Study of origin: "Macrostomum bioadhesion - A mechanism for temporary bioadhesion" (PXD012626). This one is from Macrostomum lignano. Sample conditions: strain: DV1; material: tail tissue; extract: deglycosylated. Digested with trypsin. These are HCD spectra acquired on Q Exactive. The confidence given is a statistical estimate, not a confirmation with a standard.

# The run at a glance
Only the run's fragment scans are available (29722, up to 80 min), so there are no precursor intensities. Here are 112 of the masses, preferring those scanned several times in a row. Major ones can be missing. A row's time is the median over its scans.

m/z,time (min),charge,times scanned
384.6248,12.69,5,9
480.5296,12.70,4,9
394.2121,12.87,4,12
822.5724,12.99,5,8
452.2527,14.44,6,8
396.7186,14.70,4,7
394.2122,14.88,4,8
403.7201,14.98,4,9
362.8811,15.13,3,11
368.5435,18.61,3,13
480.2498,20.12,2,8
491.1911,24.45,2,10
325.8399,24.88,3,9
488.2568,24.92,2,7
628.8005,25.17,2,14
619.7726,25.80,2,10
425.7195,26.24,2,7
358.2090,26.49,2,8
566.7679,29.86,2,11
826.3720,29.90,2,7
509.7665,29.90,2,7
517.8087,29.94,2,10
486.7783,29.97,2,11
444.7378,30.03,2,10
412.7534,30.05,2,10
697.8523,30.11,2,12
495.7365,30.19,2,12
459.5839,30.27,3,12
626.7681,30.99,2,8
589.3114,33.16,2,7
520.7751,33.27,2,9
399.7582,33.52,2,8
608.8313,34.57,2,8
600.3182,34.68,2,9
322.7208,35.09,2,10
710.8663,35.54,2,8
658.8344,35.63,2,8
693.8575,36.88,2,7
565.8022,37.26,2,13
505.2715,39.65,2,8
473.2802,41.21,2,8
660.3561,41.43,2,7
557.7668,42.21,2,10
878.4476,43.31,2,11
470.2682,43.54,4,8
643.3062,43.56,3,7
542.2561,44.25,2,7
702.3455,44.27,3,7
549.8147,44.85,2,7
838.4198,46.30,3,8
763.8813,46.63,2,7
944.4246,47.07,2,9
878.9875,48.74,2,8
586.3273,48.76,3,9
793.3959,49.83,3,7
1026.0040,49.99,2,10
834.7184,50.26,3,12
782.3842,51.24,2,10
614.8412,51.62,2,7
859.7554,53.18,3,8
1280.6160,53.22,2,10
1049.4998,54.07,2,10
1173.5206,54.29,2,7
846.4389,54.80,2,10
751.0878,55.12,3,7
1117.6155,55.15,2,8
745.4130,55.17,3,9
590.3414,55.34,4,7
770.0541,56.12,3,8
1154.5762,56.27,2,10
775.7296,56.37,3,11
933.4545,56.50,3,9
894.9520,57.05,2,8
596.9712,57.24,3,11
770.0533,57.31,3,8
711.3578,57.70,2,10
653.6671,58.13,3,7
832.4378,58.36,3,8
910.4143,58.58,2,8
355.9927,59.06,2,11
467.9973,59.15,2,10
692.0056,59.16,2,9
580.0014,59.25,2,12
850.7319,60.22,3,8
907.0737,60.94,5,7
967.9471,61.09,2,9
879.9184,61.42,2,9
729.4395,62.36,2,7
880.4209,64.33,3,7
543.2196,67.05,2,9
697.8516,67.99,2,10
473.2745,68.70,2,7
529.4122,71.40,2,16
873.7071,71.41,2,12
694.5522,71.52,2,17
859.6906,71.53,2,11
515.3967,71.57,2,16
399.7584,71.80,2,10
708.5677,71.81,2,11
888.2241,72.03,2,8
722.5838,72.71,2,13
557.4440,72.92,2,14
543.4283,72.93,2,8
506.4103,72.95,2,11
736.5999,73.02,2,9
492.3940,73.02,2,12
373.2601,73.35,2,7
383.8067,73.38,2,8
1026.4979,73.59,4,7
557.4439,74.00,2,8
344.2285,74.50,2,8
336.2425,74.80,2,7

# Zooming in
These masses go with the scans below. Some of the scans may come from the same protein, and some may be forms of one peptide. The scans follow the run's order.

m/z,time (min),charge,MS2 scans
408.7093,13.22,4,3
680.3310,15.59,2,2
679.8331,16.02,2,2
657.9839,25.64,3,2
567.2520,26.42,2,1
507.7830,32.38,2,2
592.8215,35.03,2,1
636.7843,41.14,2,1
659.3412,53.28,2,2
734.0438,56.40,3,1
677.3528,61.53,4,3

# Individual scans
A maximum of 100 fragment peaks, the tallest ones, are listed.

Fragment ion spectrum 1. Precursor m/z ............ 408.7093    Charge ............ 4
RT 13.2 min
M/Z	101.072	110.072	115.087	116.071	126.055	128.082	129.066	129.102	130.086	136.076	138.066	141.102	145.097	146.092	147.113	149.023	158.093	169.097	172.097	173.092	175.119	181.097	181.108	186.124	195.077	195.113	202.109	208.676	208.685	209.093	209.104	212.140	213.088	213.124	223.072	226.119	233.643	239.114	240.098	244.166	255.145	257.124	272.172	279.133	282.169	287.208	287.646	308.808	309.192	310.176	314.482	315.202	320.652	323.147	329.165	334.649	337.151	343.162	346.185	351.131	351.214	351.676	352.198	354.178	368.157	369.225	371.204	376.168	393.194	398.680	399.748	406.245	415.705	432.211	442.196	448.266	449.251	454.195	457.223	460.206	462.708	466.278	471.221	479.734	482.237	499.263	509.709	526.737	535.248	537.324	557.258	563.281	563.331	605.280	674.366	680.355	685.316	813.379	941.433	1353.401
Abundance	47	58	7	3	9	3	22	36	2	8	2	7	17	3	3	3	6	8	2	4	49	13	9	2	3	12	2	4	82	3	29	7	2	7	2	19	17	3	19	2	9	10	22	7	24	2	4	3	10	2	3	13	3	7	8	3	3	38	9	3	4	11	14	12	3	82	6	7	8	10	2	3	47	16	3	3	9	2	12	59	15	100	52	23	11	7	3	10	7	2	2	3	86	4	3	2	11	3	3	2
Candidate: HAGGHPQQQQPPPPR
Reliability: very strong
Source protein: Polyadenylate-binding protein (A0A1I8J6W4)
Labelled peaks: y1 175.119; y2 272.172; y3 369.225; y4 466.278; y4++ 233.643; y5 563.331; y5++ 282.169; b2 209.104; b4 323.147; b5 460.206; b6 557.258; b6++ 279.133; b7 685.316; b7++ 343.162; b8 813.379; b9 941.433; b9++ 471.221; b9+++ 314.482; b10++ 535.248; y1-NH3 158.093; y2-NH3 255.145; y3-H2O 351.214; y3-NH3 352.198; y4-H2O 448.266; y4-NH3 449.251; y6-NH3 674.366; b5-H2O 442.196; b7-NH3++ 334.649; b8-NH3++ 398.680; b9-NH3++ 462.708; b10-NH3++ 526.737; a2 181.108; a5 432.211; internal AG 129.066; internal PP 195.113; internal PQ 226.119; internal QQ 257.124; internal PQQ 354.178; internal PQQQ 482.237; immonium Q 101.072; immonium H 110.072

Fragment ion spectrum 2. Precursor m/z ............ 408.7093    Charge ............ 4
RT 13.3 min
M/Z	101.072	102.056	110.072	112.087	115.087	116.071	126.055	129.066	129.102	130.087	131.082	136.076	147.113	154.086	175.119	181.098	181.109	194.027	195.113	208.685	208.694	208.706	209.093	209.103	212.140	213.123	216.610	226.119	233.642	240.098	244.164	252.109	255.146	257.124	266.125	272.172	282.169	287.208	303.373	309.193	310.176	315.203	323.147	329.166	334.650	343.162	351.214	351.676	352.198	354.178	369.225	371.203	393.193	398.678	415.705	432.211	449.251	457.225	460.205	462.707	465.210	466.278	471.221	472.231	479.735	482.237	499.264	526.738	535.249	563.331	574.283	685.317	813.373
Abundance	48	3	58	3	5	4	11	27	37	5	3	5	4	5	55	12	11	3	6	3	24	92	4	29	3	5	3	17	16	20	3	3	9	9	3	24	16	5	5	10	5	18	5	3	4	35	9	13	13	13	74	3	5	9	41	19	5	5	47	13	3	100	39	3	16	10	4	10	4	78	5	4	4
The same precursor as scan 1 and at about the same time. Shared peaks include scan 1's b10++, y1, y2, y3, y4, y4++, y5 and y5++.
Candidate: HAGGHPQQQQPPPPR
Reliability: very strong
Source protein: Polyadenylate-binding protein (A0A1I8J6W4)
Labelled peaks: y1 175.119; y2 272.172; y3 369.225; y4 466.278; y4++ 233.642; y5 563.331; y5++ 282.169; b2 209.103; b3 266.125; b4 323.147; b5 460.205; b7 685.317; b7++ 343.162; b8 813.373; b9++ 471.221; b10++ 535.249; y2-NH3 255.146; y3-H2O 351.214; y3-NH3 352.198; y4-NH3 449.251; b7-NH3++ 334.650; b8-NH3++ 398.678; b9-NH3++ 462.707; b10-NH3++ 526.738; a2 181.109; a5 432.211; internal AG 129.066; internal PP 195.113; internal PQ 226.119; internal GGH 252.109; internal QQ 257.124; internal PQQ 354.178; internal PQQQ 482.237; immonium Q 101.072; immonium H 110.072; immonium R-NH3 112.087

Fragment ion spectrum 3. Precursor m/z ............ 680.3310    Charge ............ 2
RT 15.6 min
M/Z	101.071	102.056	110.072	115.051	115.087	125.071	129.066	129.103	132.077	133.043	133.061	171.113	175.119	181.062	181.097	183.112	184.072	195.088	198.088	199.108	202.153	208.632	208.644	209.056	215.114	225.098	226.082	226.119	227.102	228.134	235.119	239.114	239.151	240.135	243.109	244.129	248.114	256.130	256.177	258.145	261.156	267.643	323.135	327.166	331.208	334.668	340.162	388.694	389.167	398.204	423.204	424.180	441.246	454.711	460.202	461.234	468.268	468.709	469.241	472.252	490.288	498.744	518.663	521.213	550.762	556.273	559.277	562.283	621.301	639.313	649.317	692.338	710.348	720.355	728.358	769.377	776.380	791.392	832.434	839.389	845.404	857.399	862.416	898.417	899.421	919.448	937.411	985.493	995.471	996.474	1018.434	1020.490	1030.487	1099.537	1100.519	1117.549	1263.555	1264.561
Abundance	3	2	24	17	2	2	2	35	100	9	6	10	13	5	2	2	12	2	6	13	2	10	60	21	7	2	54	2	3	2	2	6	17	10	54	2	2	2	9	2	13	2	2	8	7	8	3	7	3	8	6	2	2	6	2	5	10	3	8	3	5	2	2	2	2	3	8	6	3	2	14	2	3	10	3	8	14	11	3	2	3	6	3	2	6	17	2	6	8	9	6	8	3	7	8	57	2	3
Candidate: NQPTGAAASTAEKN
Reliability: very strong
Source protein: Polyadenylate-binding protein (A0A1I8J6W4)
Labelled peaks: y1 133.061; y2 261.156; y4 461.234; y5 562.283; y6 649.317; y7 720.355; y8 791.392; y10 919.448; y11 1020.490; y12 1117.549; y12++ 559.277; b2 243.109; b3 340.162; b10 899.421; y1-H2O 115.051; y2-NH3 244.129; y9-NH3 845.404; y12-H2O 1099.537; y12-NH3 1100.519; y12-NH3++ 550.762; b2-H2O 225.098; b2-NH3 226.082; b3-NH3 323.135; b4-H2O 423.204; b4-NH3 424.180; a2 215.114; internal PTG 256.130; internal QPT 327.166; internal STAE 389.167; internal PTGAA 398.204; internal PTGAAA 469.241; immonium Q 101.071; immonium E 102.056

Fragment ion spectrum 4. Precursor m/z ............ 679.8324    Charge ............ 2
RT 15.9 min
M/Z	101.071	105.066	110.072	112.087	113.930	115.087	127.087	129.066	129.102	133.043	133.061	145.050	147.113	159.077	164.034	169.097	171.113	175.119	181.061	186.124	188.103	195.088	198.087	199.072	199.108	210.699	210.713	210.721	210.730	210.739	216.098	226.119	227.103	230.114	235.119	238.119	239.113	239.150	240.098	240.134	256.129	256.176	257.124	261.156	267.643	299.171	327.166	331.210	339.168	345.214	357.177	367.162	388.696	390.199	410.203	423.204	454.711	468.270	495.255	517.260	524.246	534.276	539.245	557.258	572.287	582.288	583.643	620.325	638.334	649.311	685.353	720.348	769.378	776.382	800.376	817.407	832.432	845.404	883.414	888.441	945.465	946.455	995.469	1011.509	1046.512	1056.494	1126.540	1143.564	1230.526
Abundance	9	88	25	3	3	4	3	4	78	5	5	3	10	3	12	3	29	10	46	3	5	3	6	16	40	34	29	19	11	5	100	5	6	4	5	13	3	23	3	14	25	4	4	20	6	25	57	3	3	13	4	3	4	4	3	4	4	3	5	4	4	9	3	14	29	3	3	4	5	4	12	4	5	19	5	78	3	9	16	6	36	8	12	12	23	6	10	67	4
Candidate: SQPTGAPASTAEKN
Reliability: very strong
Source protein: a variant or close relative of Polyadenylate-binding protein (A0A1I8J6W4)
Labelled peaks: y1 133.061; y2 261.156; y3 390.199; y6 649.311; y7 720.348; y8 817.407; y9 888.441; y10 945.465; y11 1046.512; y12 1143.564; y12++ 572.287; b2 216.098; y8-NH3 800.376; y12-NH3 1126.540; b2-H2O 198.087; b2-NH3 199.072; b6-H2O 524.246; a2 188.103; internal GAP 226.119; internal TGA 230.114; internal PTG-H2O 238.119; internal APA 240.134; internal PTG 256.129; internal QPT 327.166; internal PAST 357.177; internal PTGAPA 495.255; internal PASTAE 557.258; immonium Q 101.071

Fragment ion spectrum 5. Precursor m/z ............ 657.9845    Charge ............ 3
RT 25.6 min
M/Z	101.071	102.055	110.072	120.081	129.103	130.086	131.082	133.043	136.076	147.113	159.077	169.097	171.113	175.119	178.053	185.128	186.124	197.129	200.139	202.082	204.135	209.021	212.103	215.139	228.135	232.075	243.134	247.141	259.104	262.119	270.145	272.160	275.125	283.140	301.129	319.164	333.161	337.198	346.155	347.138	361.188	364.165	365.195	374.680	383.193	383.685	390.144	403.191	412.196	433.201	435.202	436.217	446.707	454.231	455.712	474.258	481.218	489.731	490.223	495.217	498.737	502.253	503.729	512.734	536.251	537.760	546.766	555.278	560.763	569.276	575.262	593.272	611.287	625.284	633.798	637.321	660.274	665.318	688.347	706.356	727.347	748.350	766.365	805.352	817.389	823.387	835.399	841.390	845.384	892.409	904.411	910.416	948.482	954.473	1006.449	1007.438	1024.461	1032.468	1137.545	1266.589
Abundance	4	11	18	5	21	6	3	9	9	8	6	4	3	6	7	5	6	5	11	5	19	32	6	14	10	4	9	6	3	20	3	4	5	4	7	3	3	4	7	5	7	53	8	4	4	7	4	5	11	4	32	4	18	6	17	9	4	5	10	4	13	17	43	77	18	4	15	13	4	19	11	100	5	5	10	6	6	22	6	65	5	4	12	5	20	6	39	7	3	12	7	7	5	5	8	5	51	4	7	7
Candidate: AGVHHYTGSNIELGTAC(cam)GK
Reliability: very strong
Source protein: Large ribosomal subunit protein eL30 (BOX15_Mlig031765g3, A0A267H548)
Labelled peaks: y1 147.113; y2 204.135; y3 364.165; y4 435.202; y5 536.251; y6 593.272; y7 706.356; y8 835.399; y9 948.482; b3 228.135; b4 365.195; b5 502.253; b6 665.318; b6++ 333.161; b7 766.365; b7++ 383.685; b8 823.387; b8++ 412.196; b9 910.416; b9++ 455.712; b10 1024.461; b10++ 512.734; b11 1137.545; b11++ 569.276; b12 1266.589; b12++ 633.798; y1-H2O 129.103; y1-NH3 130.086; y2-H2O 186.124; y3-H2O 346.155; y3-NH3 347.138; y6-H2O 575.262; y7-H2O 688.347; y8-H2O 817.389; b7-H2O 748.350; b7-H2O++ 374.680; b8-H2O++ 403.191; b9-H2O 892.409; b9-H2O++ 446.707; b10-H2O 1006.449; b10-NH3 1007.438; b10-H2O++ 503.729; b11-NH3++ 560.763; b12-NH3++ 625.284; b18-H2O++ 904.411; a2 101.071; a3 200.139; a4 337.198; a5 474.258; a6 637.321; internal TG-CO 131.082; internal TG 159.077; internal LG 171.113; internal SN 202.082; internal IE-CO 215.139; internal AC(cam) 232.075; internal IE 243.134; internal GSN 259.104; internal LGT 272.160; internal HH 275.125; internal HY 301.129; internal GTAC(cam) 390.144; immonium E 102.055; immonium H 110.072; immonium C(cam) 133.043; immonium Y 136.076

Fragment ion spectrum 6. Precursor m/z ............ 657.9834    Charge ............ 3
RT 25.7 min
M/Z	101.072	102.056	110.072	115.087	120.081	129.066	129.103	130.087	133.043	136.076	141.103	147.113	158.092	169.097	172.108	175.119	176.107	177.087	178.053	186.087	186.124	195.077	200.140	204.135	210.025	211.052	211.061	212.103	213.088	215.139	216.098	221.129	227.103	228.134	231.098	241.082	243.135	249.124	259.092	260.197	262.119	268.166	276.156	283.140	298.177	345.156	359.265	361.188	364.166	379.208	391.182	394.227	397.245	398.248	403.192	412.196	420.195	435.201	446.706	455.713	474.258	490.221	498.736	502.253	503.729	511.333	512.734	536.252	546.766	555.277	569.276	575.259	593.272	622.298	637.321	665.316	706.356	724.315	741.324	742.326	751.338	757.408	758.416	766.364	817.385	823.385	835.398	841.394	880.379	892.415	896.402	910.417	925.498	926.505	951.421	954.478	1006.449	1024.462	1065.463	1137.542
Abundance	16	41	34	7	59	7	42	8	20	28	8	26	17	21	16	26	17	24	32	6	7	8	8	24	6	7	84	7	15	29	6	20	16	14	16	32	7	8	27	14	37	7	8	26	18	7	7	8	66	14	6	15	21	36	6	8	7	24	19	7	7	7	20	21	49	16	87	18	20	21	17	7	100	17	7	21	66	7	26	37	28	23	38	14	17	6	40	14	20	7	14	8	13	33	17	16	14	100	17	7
The same precursor as scan 5 and at about the same time. Recurring here: that scan's y1, y2, y3, y4, y5, y6, y7 and y8.
Candidate: AGVHHYTGSNIELGTAC(cam)GK
Reliability: very strong
Source protein: Large ribosomal subunit protein eL30 (BOX15_Mlig031765g3, A0A267H548)
Labelled peaks: y1 147.113; y2 204.135; y3 364.166; y4 435.201; y5 536.252; y6 593.272; y7 706.356; y8 835.398; b2 129.066; b3 228.134; b5 502.253; b6 665.316; b7 766.364; b8 823.385; b8++ 412.196; b9 910.417; b9++ 455.713; b10 1024.462; b10++ 512.734; b11 1137.542; b11++ 569.276; y1-H2O 129.103; y1-NH3 130.087; y2-H2O 186.124; y6-H2O 575.259; y8-H2O 817.385; b8-H2O++ 403.192; b9-H2O 892.415; b9-H2O++ 446.706; b10-H2O 1006.449; b10-H2O++ 503.729; a2 101.072; a3 200.140; a5 474.258; a6 637.321; internal IE-CO 215.139; internal IE 243.135; immonium E 102.056; immonium H 110.072; immonium C(cam) 133.043; immonium Y 136.076
Probable second peptide in the scan: FTNAEESSIC(cam)R, charge 2, m/z 657.29; its peaks: y1 175.119; b2 249.124; y5 622.298; y6 751.338; y7 880.379; y8 951.421; y9 1065.463

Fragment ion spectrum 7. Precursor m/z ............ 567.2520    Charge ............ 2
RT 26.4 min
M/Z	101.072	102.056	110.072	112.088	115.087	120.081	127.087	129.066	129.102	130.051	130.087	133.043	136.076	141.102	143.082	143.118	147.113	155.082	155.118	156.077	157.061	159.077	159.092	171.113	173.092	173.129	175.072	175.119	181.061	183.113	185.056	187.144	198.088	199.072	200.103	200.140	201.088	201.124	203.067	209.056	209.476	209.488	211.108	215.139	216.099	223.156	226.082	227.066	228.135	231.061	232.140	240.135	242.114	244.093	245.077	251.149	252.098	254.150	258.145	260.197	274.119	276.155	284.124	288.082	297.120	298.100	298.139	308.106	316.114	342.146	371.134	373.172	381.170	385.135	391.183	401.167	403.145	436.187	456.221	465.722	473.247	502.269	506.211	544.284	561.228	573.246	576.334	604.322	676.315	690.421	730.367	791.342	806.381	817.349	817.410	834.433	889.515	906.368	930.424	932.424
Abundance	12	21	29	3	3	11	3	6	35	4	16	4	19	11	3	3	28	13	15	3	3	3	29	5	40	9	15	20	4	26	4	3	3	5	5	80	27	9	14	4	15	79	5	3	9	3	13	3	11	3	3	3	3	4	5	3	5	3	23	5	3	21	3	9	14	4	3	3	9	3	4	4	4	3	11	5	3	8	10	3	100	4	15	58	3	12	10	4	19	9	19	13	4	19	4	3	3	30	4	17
Candidate: NLDDGIDDEK
Reliability: very strong
Source protein: Polyadenylate-binding protein (A0A1I8J6W4)
Labelled peaks: y1 147.113; y2 276.155; y3 391.183; y4 506.211; y6 676.315; y7 791.342; y8 906.368; b2 228.135; y1-H2O 129.102; y1-NH3 130.087; y2-H2O 258.145; y3-H2O 373.172; b2-NH3 211.108; a2 200.140; internal DDG 288.082; internal LDDG 401.167; immonium E 102.056

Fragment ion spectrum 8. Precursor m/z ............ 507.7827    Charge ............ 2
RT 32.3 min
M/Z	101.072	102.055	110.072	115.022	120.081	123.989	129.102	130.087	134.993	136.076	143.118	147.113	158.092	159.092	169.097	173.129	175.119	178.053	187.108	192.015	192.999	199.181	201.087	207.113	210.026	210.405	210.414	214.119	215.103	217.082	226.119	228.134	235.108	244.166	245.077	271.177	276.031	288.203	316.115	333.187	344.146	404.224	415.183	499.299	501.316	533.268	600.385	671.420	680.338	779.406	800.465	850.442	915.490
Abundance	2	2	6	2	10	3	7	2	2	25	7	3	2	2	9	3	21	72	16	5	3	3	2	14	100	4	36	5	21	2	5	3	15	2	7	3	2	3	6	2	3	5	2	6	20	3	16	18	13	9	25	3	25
Candidate: VDEAVNVLR
Reliability: very strong
Source protein: Polyadenylate-binding protein (A0A1I8J6W4)
Labelled peaks: y1 175.119; y2 288.203; y4 501.316; y5 600.385; y6 671.420; y7 800.465; y8 915.490; b2 215.103; b3 344.146; b4 415.183; y1-NH3 158.092; y2-NH3 271.177; a2 187.108; internal DEA 316.115; immonium E 102.055

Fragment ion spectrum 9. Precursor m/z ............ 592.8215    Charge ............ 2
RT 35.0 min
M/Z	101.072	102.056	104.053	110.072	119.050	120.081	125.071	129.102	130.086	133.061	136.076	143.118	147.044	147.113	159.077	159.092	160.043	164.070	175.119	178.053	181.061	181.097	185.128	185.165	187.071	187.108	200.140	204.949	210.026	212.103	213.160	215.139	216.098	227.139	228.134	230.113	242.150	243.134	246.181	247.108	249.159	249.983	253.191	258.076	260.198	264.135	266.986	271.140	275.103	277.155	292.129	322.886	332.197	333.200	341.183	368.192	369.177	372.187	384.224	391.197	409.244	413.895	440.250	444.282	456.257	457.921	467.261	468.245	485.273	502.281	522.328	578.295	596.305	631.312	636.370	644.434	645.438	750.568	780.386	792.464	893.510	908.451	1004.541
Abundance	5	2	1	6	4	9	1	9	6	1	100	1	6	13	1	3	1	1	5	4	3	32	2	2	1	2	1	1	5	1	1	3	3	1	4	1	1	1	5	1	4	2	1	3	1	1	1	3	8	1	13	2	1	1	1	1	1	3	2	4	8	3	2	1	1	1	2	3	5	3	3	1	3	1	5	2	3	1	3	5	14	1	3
Candidate: YQTGVNLYVK
Reliability: very strong
Source protein: Polyadenylate-binding protein (A0A1I8J6W4)
Labelled peaks: y1 147.113; y2 246.181; y3 409.244; y4 522.328; y5 636.370; y7 792.464; y8 893.510; b2 292.129; y1-H2O 129.102; y1-NH3 130.086; y9-NH3 1004.541; y9-H2O++ 502.281; b2-NH3 275.103; a2 264.135; internal TG 159.077; internal NL-CO 200.140; internal QT-H2O 212.103; internal NL 228.134; internal QT 230.113; internal LY-CO 249.159; internal GVN 271.140; internal LY 277.155; internal TGVN 372.187; internal GVNL 384.224; internal NLY 391.197; immonium Q 101.072; immonium Y 136.076

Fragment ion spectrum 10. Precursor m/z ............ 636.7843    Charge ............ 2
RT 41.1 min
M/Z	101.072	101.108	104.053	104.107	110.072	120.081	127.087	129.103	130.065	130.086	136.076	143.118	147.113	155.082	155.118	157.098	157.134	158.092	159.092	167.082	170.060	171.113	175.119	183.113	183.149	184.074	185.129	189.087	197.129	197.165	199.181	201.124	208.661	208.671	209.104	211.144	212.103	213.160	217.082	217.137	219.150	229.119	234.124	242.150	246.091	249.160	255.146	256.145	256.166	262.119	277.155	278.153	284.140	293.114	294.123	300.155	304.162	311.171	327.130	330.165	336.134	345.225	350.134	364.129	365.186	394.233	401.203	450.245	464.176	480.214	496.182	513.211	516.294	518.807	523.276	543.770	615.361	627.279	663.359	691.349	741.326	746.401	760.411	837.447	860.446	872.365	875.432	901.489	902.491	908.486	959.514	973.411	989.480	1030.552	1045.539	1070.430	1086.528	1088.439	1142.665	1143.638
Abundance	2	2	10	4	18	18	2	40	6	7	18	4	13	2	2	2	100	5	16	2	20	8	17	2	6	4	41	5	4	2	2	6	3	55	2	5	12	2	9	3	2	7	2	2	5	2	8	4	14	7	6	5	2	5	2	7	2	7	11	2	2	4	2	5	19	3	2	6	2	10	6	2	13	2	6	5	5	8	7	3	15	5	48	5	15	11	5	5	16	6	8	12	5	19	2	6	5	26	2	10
Candidate: ALDTMNFDSMK
Reliability: very strong
Source protein: Polyadenylate-binding protein (A0A1I8J6W4)
Labelled peaks: y1 147.113; y2 278.153; y3 365.186; y4 480.214; y5 627.279; y6 741.326; y7 872.365; y8 973.411; y9 1088.439; b2 185.129; b3 300.155; b4 401.203; y1-H2O 129.103; y1-NH3 130.086; y9-H2O 1070.430; a2 157.134; internal LDT 330.165; internal FDS 350.134; internal NFDS 464.176; immonium K 101.108; immonium M 104.053; immonium F 120.081
Probable second peptide in the scan: KLAVNMVPFPR, charge 2, m/z 636.37; its peaks: y1 175.119; y4 516.294; y5 615.361; y6 746.401; y7 860.446; y8 959.514; y9 1030.552; y10 1143.638

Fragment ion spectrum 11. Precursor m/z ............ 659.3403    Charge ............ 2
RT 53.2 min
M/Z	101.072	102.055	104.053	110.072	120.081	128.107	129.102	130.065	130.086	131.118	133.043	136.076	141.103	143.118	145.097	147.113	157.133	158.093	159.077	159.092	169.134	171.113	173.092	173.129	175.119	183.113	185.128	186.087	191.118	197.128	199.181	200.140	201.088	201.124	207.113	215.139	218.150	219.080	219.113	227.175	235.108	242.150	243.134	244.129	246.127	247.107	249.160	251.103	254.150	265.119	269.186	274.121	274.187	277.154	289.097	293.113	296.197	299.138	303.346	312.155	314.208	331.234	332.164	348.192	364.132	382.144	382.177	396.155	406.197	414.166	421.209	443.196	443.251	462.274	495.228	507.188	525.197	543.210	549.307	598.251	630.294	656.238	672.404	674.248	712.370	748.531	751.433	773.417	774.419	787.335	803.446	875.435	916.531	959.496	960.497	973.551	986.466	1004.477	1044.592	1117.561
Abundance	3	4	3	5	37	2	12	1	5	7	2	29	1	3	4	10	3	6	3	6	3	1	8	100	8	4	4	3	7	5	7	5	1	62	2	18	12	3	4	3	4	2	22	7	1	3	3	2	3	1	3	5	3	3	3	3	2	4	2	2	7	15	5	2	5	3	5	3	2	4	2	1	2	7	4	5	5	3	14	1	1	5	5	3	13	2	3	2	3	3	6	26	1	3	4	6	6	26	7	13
Candidate: SLIEYYSMLAK
Reliability: very strong
Source protein: Large ribosomal subunit protein eL30 (BOX15_Mlig031765g3, A0A267H548)
Labelled peaks: y1 147.113; y2 218.150; y3 331.234; y4 462.274; y5 549.307; y6 712.370; y7 875.435; y8 1004.477; y9 1117.561; b2 201.124; b3 314.208; b4 443.251; y1-H2O 129.102; y1-NH3 130.086; y2-H2O 200.140; y8-H2O 986.466; b2-H2O 183.113; b3-H2O 296.197; a2 173.129; internal LA-CO 157.133; internal LA 185.128; internal LI-CO 199.181; internal IE-CO 215.139; internal SM 219.080; internal LI 227.175; internal IE 243.134; internal YS 251.103; internal EY-CO 265.119; internal EY 293.113; internal SML 332.164; internal YSM-H2O 364.132; internal YSM 382.144; internal YYS-H2O 396.155; internal IEY 406.197; internal YYS 414.166; internal YSML 495.228; internal EYYS 543.210; immonium E 102.055; immonium M 104.053; immonium Y 136.076

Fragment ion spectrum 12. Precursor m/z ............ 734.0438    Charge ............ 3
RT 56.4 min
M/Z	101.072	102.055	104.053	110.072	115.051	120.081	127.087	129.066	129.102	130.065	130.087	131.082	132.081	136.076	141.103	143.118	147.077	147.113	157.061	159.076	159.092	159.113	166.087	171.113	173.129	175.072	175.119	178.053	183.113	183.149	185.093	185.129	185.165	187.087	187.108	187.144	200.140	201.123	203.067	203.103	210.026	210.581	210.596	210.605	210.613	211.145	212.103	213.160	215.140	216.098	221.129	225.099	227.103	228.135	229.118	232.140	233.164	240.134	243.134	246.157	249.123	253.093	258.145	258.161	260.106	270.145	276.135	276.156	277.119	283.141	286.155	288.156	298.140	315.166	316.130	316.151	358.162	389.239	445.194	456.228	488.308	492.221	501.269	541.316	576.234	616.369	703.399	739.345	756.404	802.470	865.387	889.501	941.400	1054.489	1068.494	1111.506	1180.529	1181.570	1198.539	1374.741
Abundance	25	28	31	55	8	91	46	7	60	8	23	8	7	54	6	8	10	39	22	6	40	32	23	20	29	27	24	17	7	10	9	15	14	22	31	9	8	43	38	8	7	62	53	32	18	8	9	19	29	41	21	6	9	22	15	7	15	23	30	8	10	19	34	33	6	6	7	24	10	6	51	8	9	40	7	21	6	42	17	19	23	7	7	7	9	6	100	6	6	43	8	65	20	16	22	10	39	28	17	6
Candidate: SDLEMIHDLGSLSVSQVLEK
Reliability: very strong
Source protein: Uncharacterized protein (BOX15_Mlig011524g1, A0A267H8P0)
Labelled peaks: y1 147.113; y2 276.156; y3 389.239; y4 488.308; y5 616.369; y6 703.399; y7 802.470; y8 889.501; y13 1374.741; y14++ 756.404; b2 203.067; b3 316.151; b4 445.194; b5 576.234; b8 941.400; b9 1054.489; b10 1111.506; b11 1198.539; y1-H2O 129.102; y1-NH3 130.087; y2-H2O 258.145; b3-H2O 298.140; b11-H2O 1180.529; a2 175.072; a3 288.156; internal VSQ 315.166; internal DLE 358.162; immonium Q 101.072; immonium E 102.055; immonium M 104.053; immonium H 110.072

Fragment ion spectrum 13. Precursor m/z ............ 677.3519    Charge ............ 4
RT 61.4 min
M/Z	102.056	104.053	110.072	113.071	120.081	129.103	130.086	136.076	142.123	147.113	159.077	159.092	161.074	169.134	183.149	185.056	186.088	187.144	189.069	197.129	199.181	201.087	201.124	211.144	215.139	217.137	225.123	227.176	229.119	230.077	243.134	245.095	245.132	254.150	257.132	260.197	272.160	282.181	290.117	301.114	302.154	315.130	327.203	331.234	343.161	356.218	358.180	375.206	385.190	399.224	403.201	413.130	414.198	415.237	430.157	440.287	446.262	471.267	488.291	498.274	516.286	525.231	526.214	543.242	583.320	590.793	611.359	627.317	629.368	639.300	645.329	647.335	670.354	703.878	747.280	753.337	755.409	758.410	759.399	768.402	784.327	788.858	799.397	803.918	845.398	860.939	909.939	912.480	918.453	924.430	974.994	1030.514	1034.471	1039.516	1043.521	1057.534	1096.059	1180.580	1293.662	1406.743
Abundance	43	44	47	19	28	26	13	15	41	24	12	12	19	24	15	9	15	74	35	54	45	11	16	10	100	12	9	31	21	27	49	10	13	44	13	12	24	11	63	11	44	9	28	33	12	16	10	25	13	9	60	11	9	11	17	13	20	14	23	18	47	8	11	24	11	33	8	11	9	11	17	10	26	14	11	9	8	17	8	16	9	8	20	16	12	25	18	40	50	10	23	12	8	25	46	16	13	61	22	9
Candidate: ITGMLLEIDNAELLHMLESHDALK
Reliability: very strong
Source protein: Polyadenylate-binding protein (A0A1I8J6W4)
Labelled peaks: y1 147.113; y2 260.197; y3 331.234; y4 446.262; y5 583.320; y6 670.354; y7 799.397; y8 912.480; y9 1043.521; y10 1180.580; y10++ 590.793; y11 1293.662; y11++ 647.335; y12 1406.743; y12++ 703.878; y13++ 768.402; y14++ 803.918; y15++ 860.939; y16++ 918.453; y17++ 974.994; y18++ 1039.516; y19++ 1096.059; b2 215.139; b3 272.160; b4 403.201; b5 516.286; b6 629.368; b7 758.410; y1-H2O 129.103; y1-NH3 130.086; y13-H2O++ 759.399; y16-NH3++ 909.939; y18-H2O++ 1030.514; b2-H2O 197.129; b3-H2O 254.150; b4-H2O 385.190; b5-H2O 498.274; b6-H2O 611.359; a2 187.144; a4 375.206; a5 488.291; internal TG 159.077; internal GM-CO 161.074; internal NA 186.088; internal GM 189.069; internal LL-CO 199.181; internal AE 201.087; internal ID-CO 201.124; internal ML-CO 217.137; internal LE-H2O 225.123; internal LL 227.176; internal ID 229.119; internal DN 230.077; internal LE 243.134; internal ML 245.132; internal TGM 290.117; internal DNA 301.114; internal GML 302.154; internal NAE 315.130; internal IDN 343.161; internal LLE 356.218; internal IDNA 414.198; internal GMLL 415.237; internal DNAE 430.157; immonium E 102.056; immonium M 104.053; immonium H 110.072

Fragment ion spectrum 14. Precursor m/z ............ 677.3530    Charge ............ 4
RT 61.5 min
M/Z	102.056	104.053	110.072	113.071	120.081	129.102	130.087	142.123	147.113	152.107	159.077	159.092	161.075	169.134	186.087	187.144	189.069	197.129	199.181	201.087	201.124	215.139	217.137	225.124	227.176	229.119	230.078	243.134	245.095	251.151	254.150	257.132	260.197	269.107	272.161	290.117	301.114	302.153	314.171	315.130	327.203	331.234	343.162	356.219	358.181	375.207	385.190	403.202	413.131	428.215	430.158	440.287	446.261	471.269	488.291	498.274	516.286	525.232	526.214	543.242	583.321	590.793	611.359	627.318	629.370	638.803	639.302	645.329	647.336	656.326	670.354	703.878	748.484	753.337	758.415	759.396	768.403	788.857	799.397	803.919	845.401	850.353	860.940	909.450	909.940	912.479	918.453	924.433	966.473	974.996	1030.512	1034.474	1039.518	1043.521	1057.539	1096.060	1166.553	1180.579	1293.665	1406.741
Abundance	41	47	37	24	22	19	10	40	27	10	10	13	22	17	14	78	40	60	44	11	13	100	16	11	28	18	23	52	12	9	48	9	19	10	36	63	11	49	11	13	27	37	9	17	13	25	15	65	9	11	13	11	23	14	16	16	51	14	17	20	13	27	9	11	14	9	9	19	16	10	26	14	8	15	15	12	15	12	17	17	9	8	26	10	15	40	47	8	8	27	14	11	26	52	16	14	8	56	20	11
The same precursor as scan 13 and at about the same time. Shared peaks include scan 13's y12++, y13++, y14++, y15++, y16++, y17++, y18++ and y19++.
Candidate: ITGMLLEIDNAELLHMLESHDALK
Reliability: very strong
Source protein: Polyadenylate-binding protein (A0A1I8J6W4)
Labelled peaks: y1 147.113; y2 260.197; y3 331.234; y4 446.261; y5 583.321; y6 670.354; y7 799.397; y8 912.479; y9 1043.521; y10 1180.579; y10++ 590.793; y11 1293.665; y11++ 647.336; y12 1406.741; y12++ 703.878; y13++ 768.403; y14++ 803.919; y15++ 860.940; y16++ 918.453; y17++ 974.996; y18++ 1039.518; y19++ 1096.060; b2 215.139; b3 272.161; b4 403.202; b5 516.286; b6 629.370; b7 758.415; y1-H2O 129.102; y1-NH3 130.087; y13-H2O++ 759.396; y16-H2O++ 909.450; y16-NH3++ 909.940; y17-NH3++ 966.473; y18-H2O++ 1030.512; b2-H2O 197.129; b3-H2O 254.150; b4-H2O 385.190; b5-H2O 498.274; b6-H2O 611.359; a2 187.144; a4 375.207; a5 488.291; internal TG 159.077; internal GM-CO 161.075; internal NA 186.087; internal GM 189.069; internal LL-CO 199.181; internal AE 201.087; internal ID-CO 201.124; internal LE-H2O 225.124; internal LL 227.176; internal ID 229.119; internal DN 230.078; internal LE 243.134; internal LH 251.151; internal HM 269.107; internal TGM 290.117; internal DNA 301.114; internal GML 302.153; internal AEL 314.171; internal NAE 315.130; internal IDN 343.162; internal LLE 356.219; internal NAEL 428.215; internal DNAE 430.158; immonium E 102.056; immonium M 104.053; immonium H 110.072

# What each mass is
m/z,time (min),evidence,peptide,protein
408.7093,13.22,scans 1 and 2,HAGGHPQQQQPPPPR,Polyadenylate-binding protein (A0A1I8J6W4)
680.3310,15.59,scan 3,NQPTGAAASTAEKN,Polyadenylate-binding protein (A0A1I8J6W4)
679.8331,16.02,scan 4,SQPTGAPASTAEKN,a variant or close relative of Polyadenylate-binding protein (A0A1I8J6W4)
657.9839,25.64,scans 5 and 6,AGVHHYTGSNIELGTAC(cam)GK,Large ribosomal subunit protein eL30 (A0A267H548)
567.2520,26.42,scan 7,NLDDGIDDEK,Polyadenylate-binding protein (A0A1I8J6W4)
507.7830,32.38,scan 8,VDEAVNVLR,Polyadenylate-binding protein (A0A1I8J6W4)
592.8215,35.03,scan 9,YQTGVNLYVK,Polyadenylate-binding protein (A0A1I8J6W4)
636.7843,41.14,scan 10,ALDTMNFDSMK,Polyadenylate-binding protein (A0A1I8J6W4)
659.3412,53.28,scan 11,SLIEYYSMLAK,Large ribosomal subunit protein eL30 (A0A267H548)
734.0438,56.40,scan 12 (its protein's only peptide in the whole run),SDLEMIHDLGSLSVSQVLEK,Uncharacterized protein (A0A267H8P0) (rests on one peptide)
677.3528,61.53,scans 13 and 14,ITGMLLEIDNAELLHMLESHDALK,Polyadenylate-binding protein (A0A1I8J6W4)

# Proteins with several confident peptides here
- Scans 1, 2, 3, 4, 7, 8, 9, 10, 13 and 14: 8 peptides of Polyadenylate-binding protein (A0A1I8J6W4) or of its close relatives.
- Scans 5, 6 and 11: 2 peptides of Large ribosomal subunit protein eL30 (BOX15_Mlig031765g3, A0A267H548). These scans cover residues 59-88 of its 110 residues.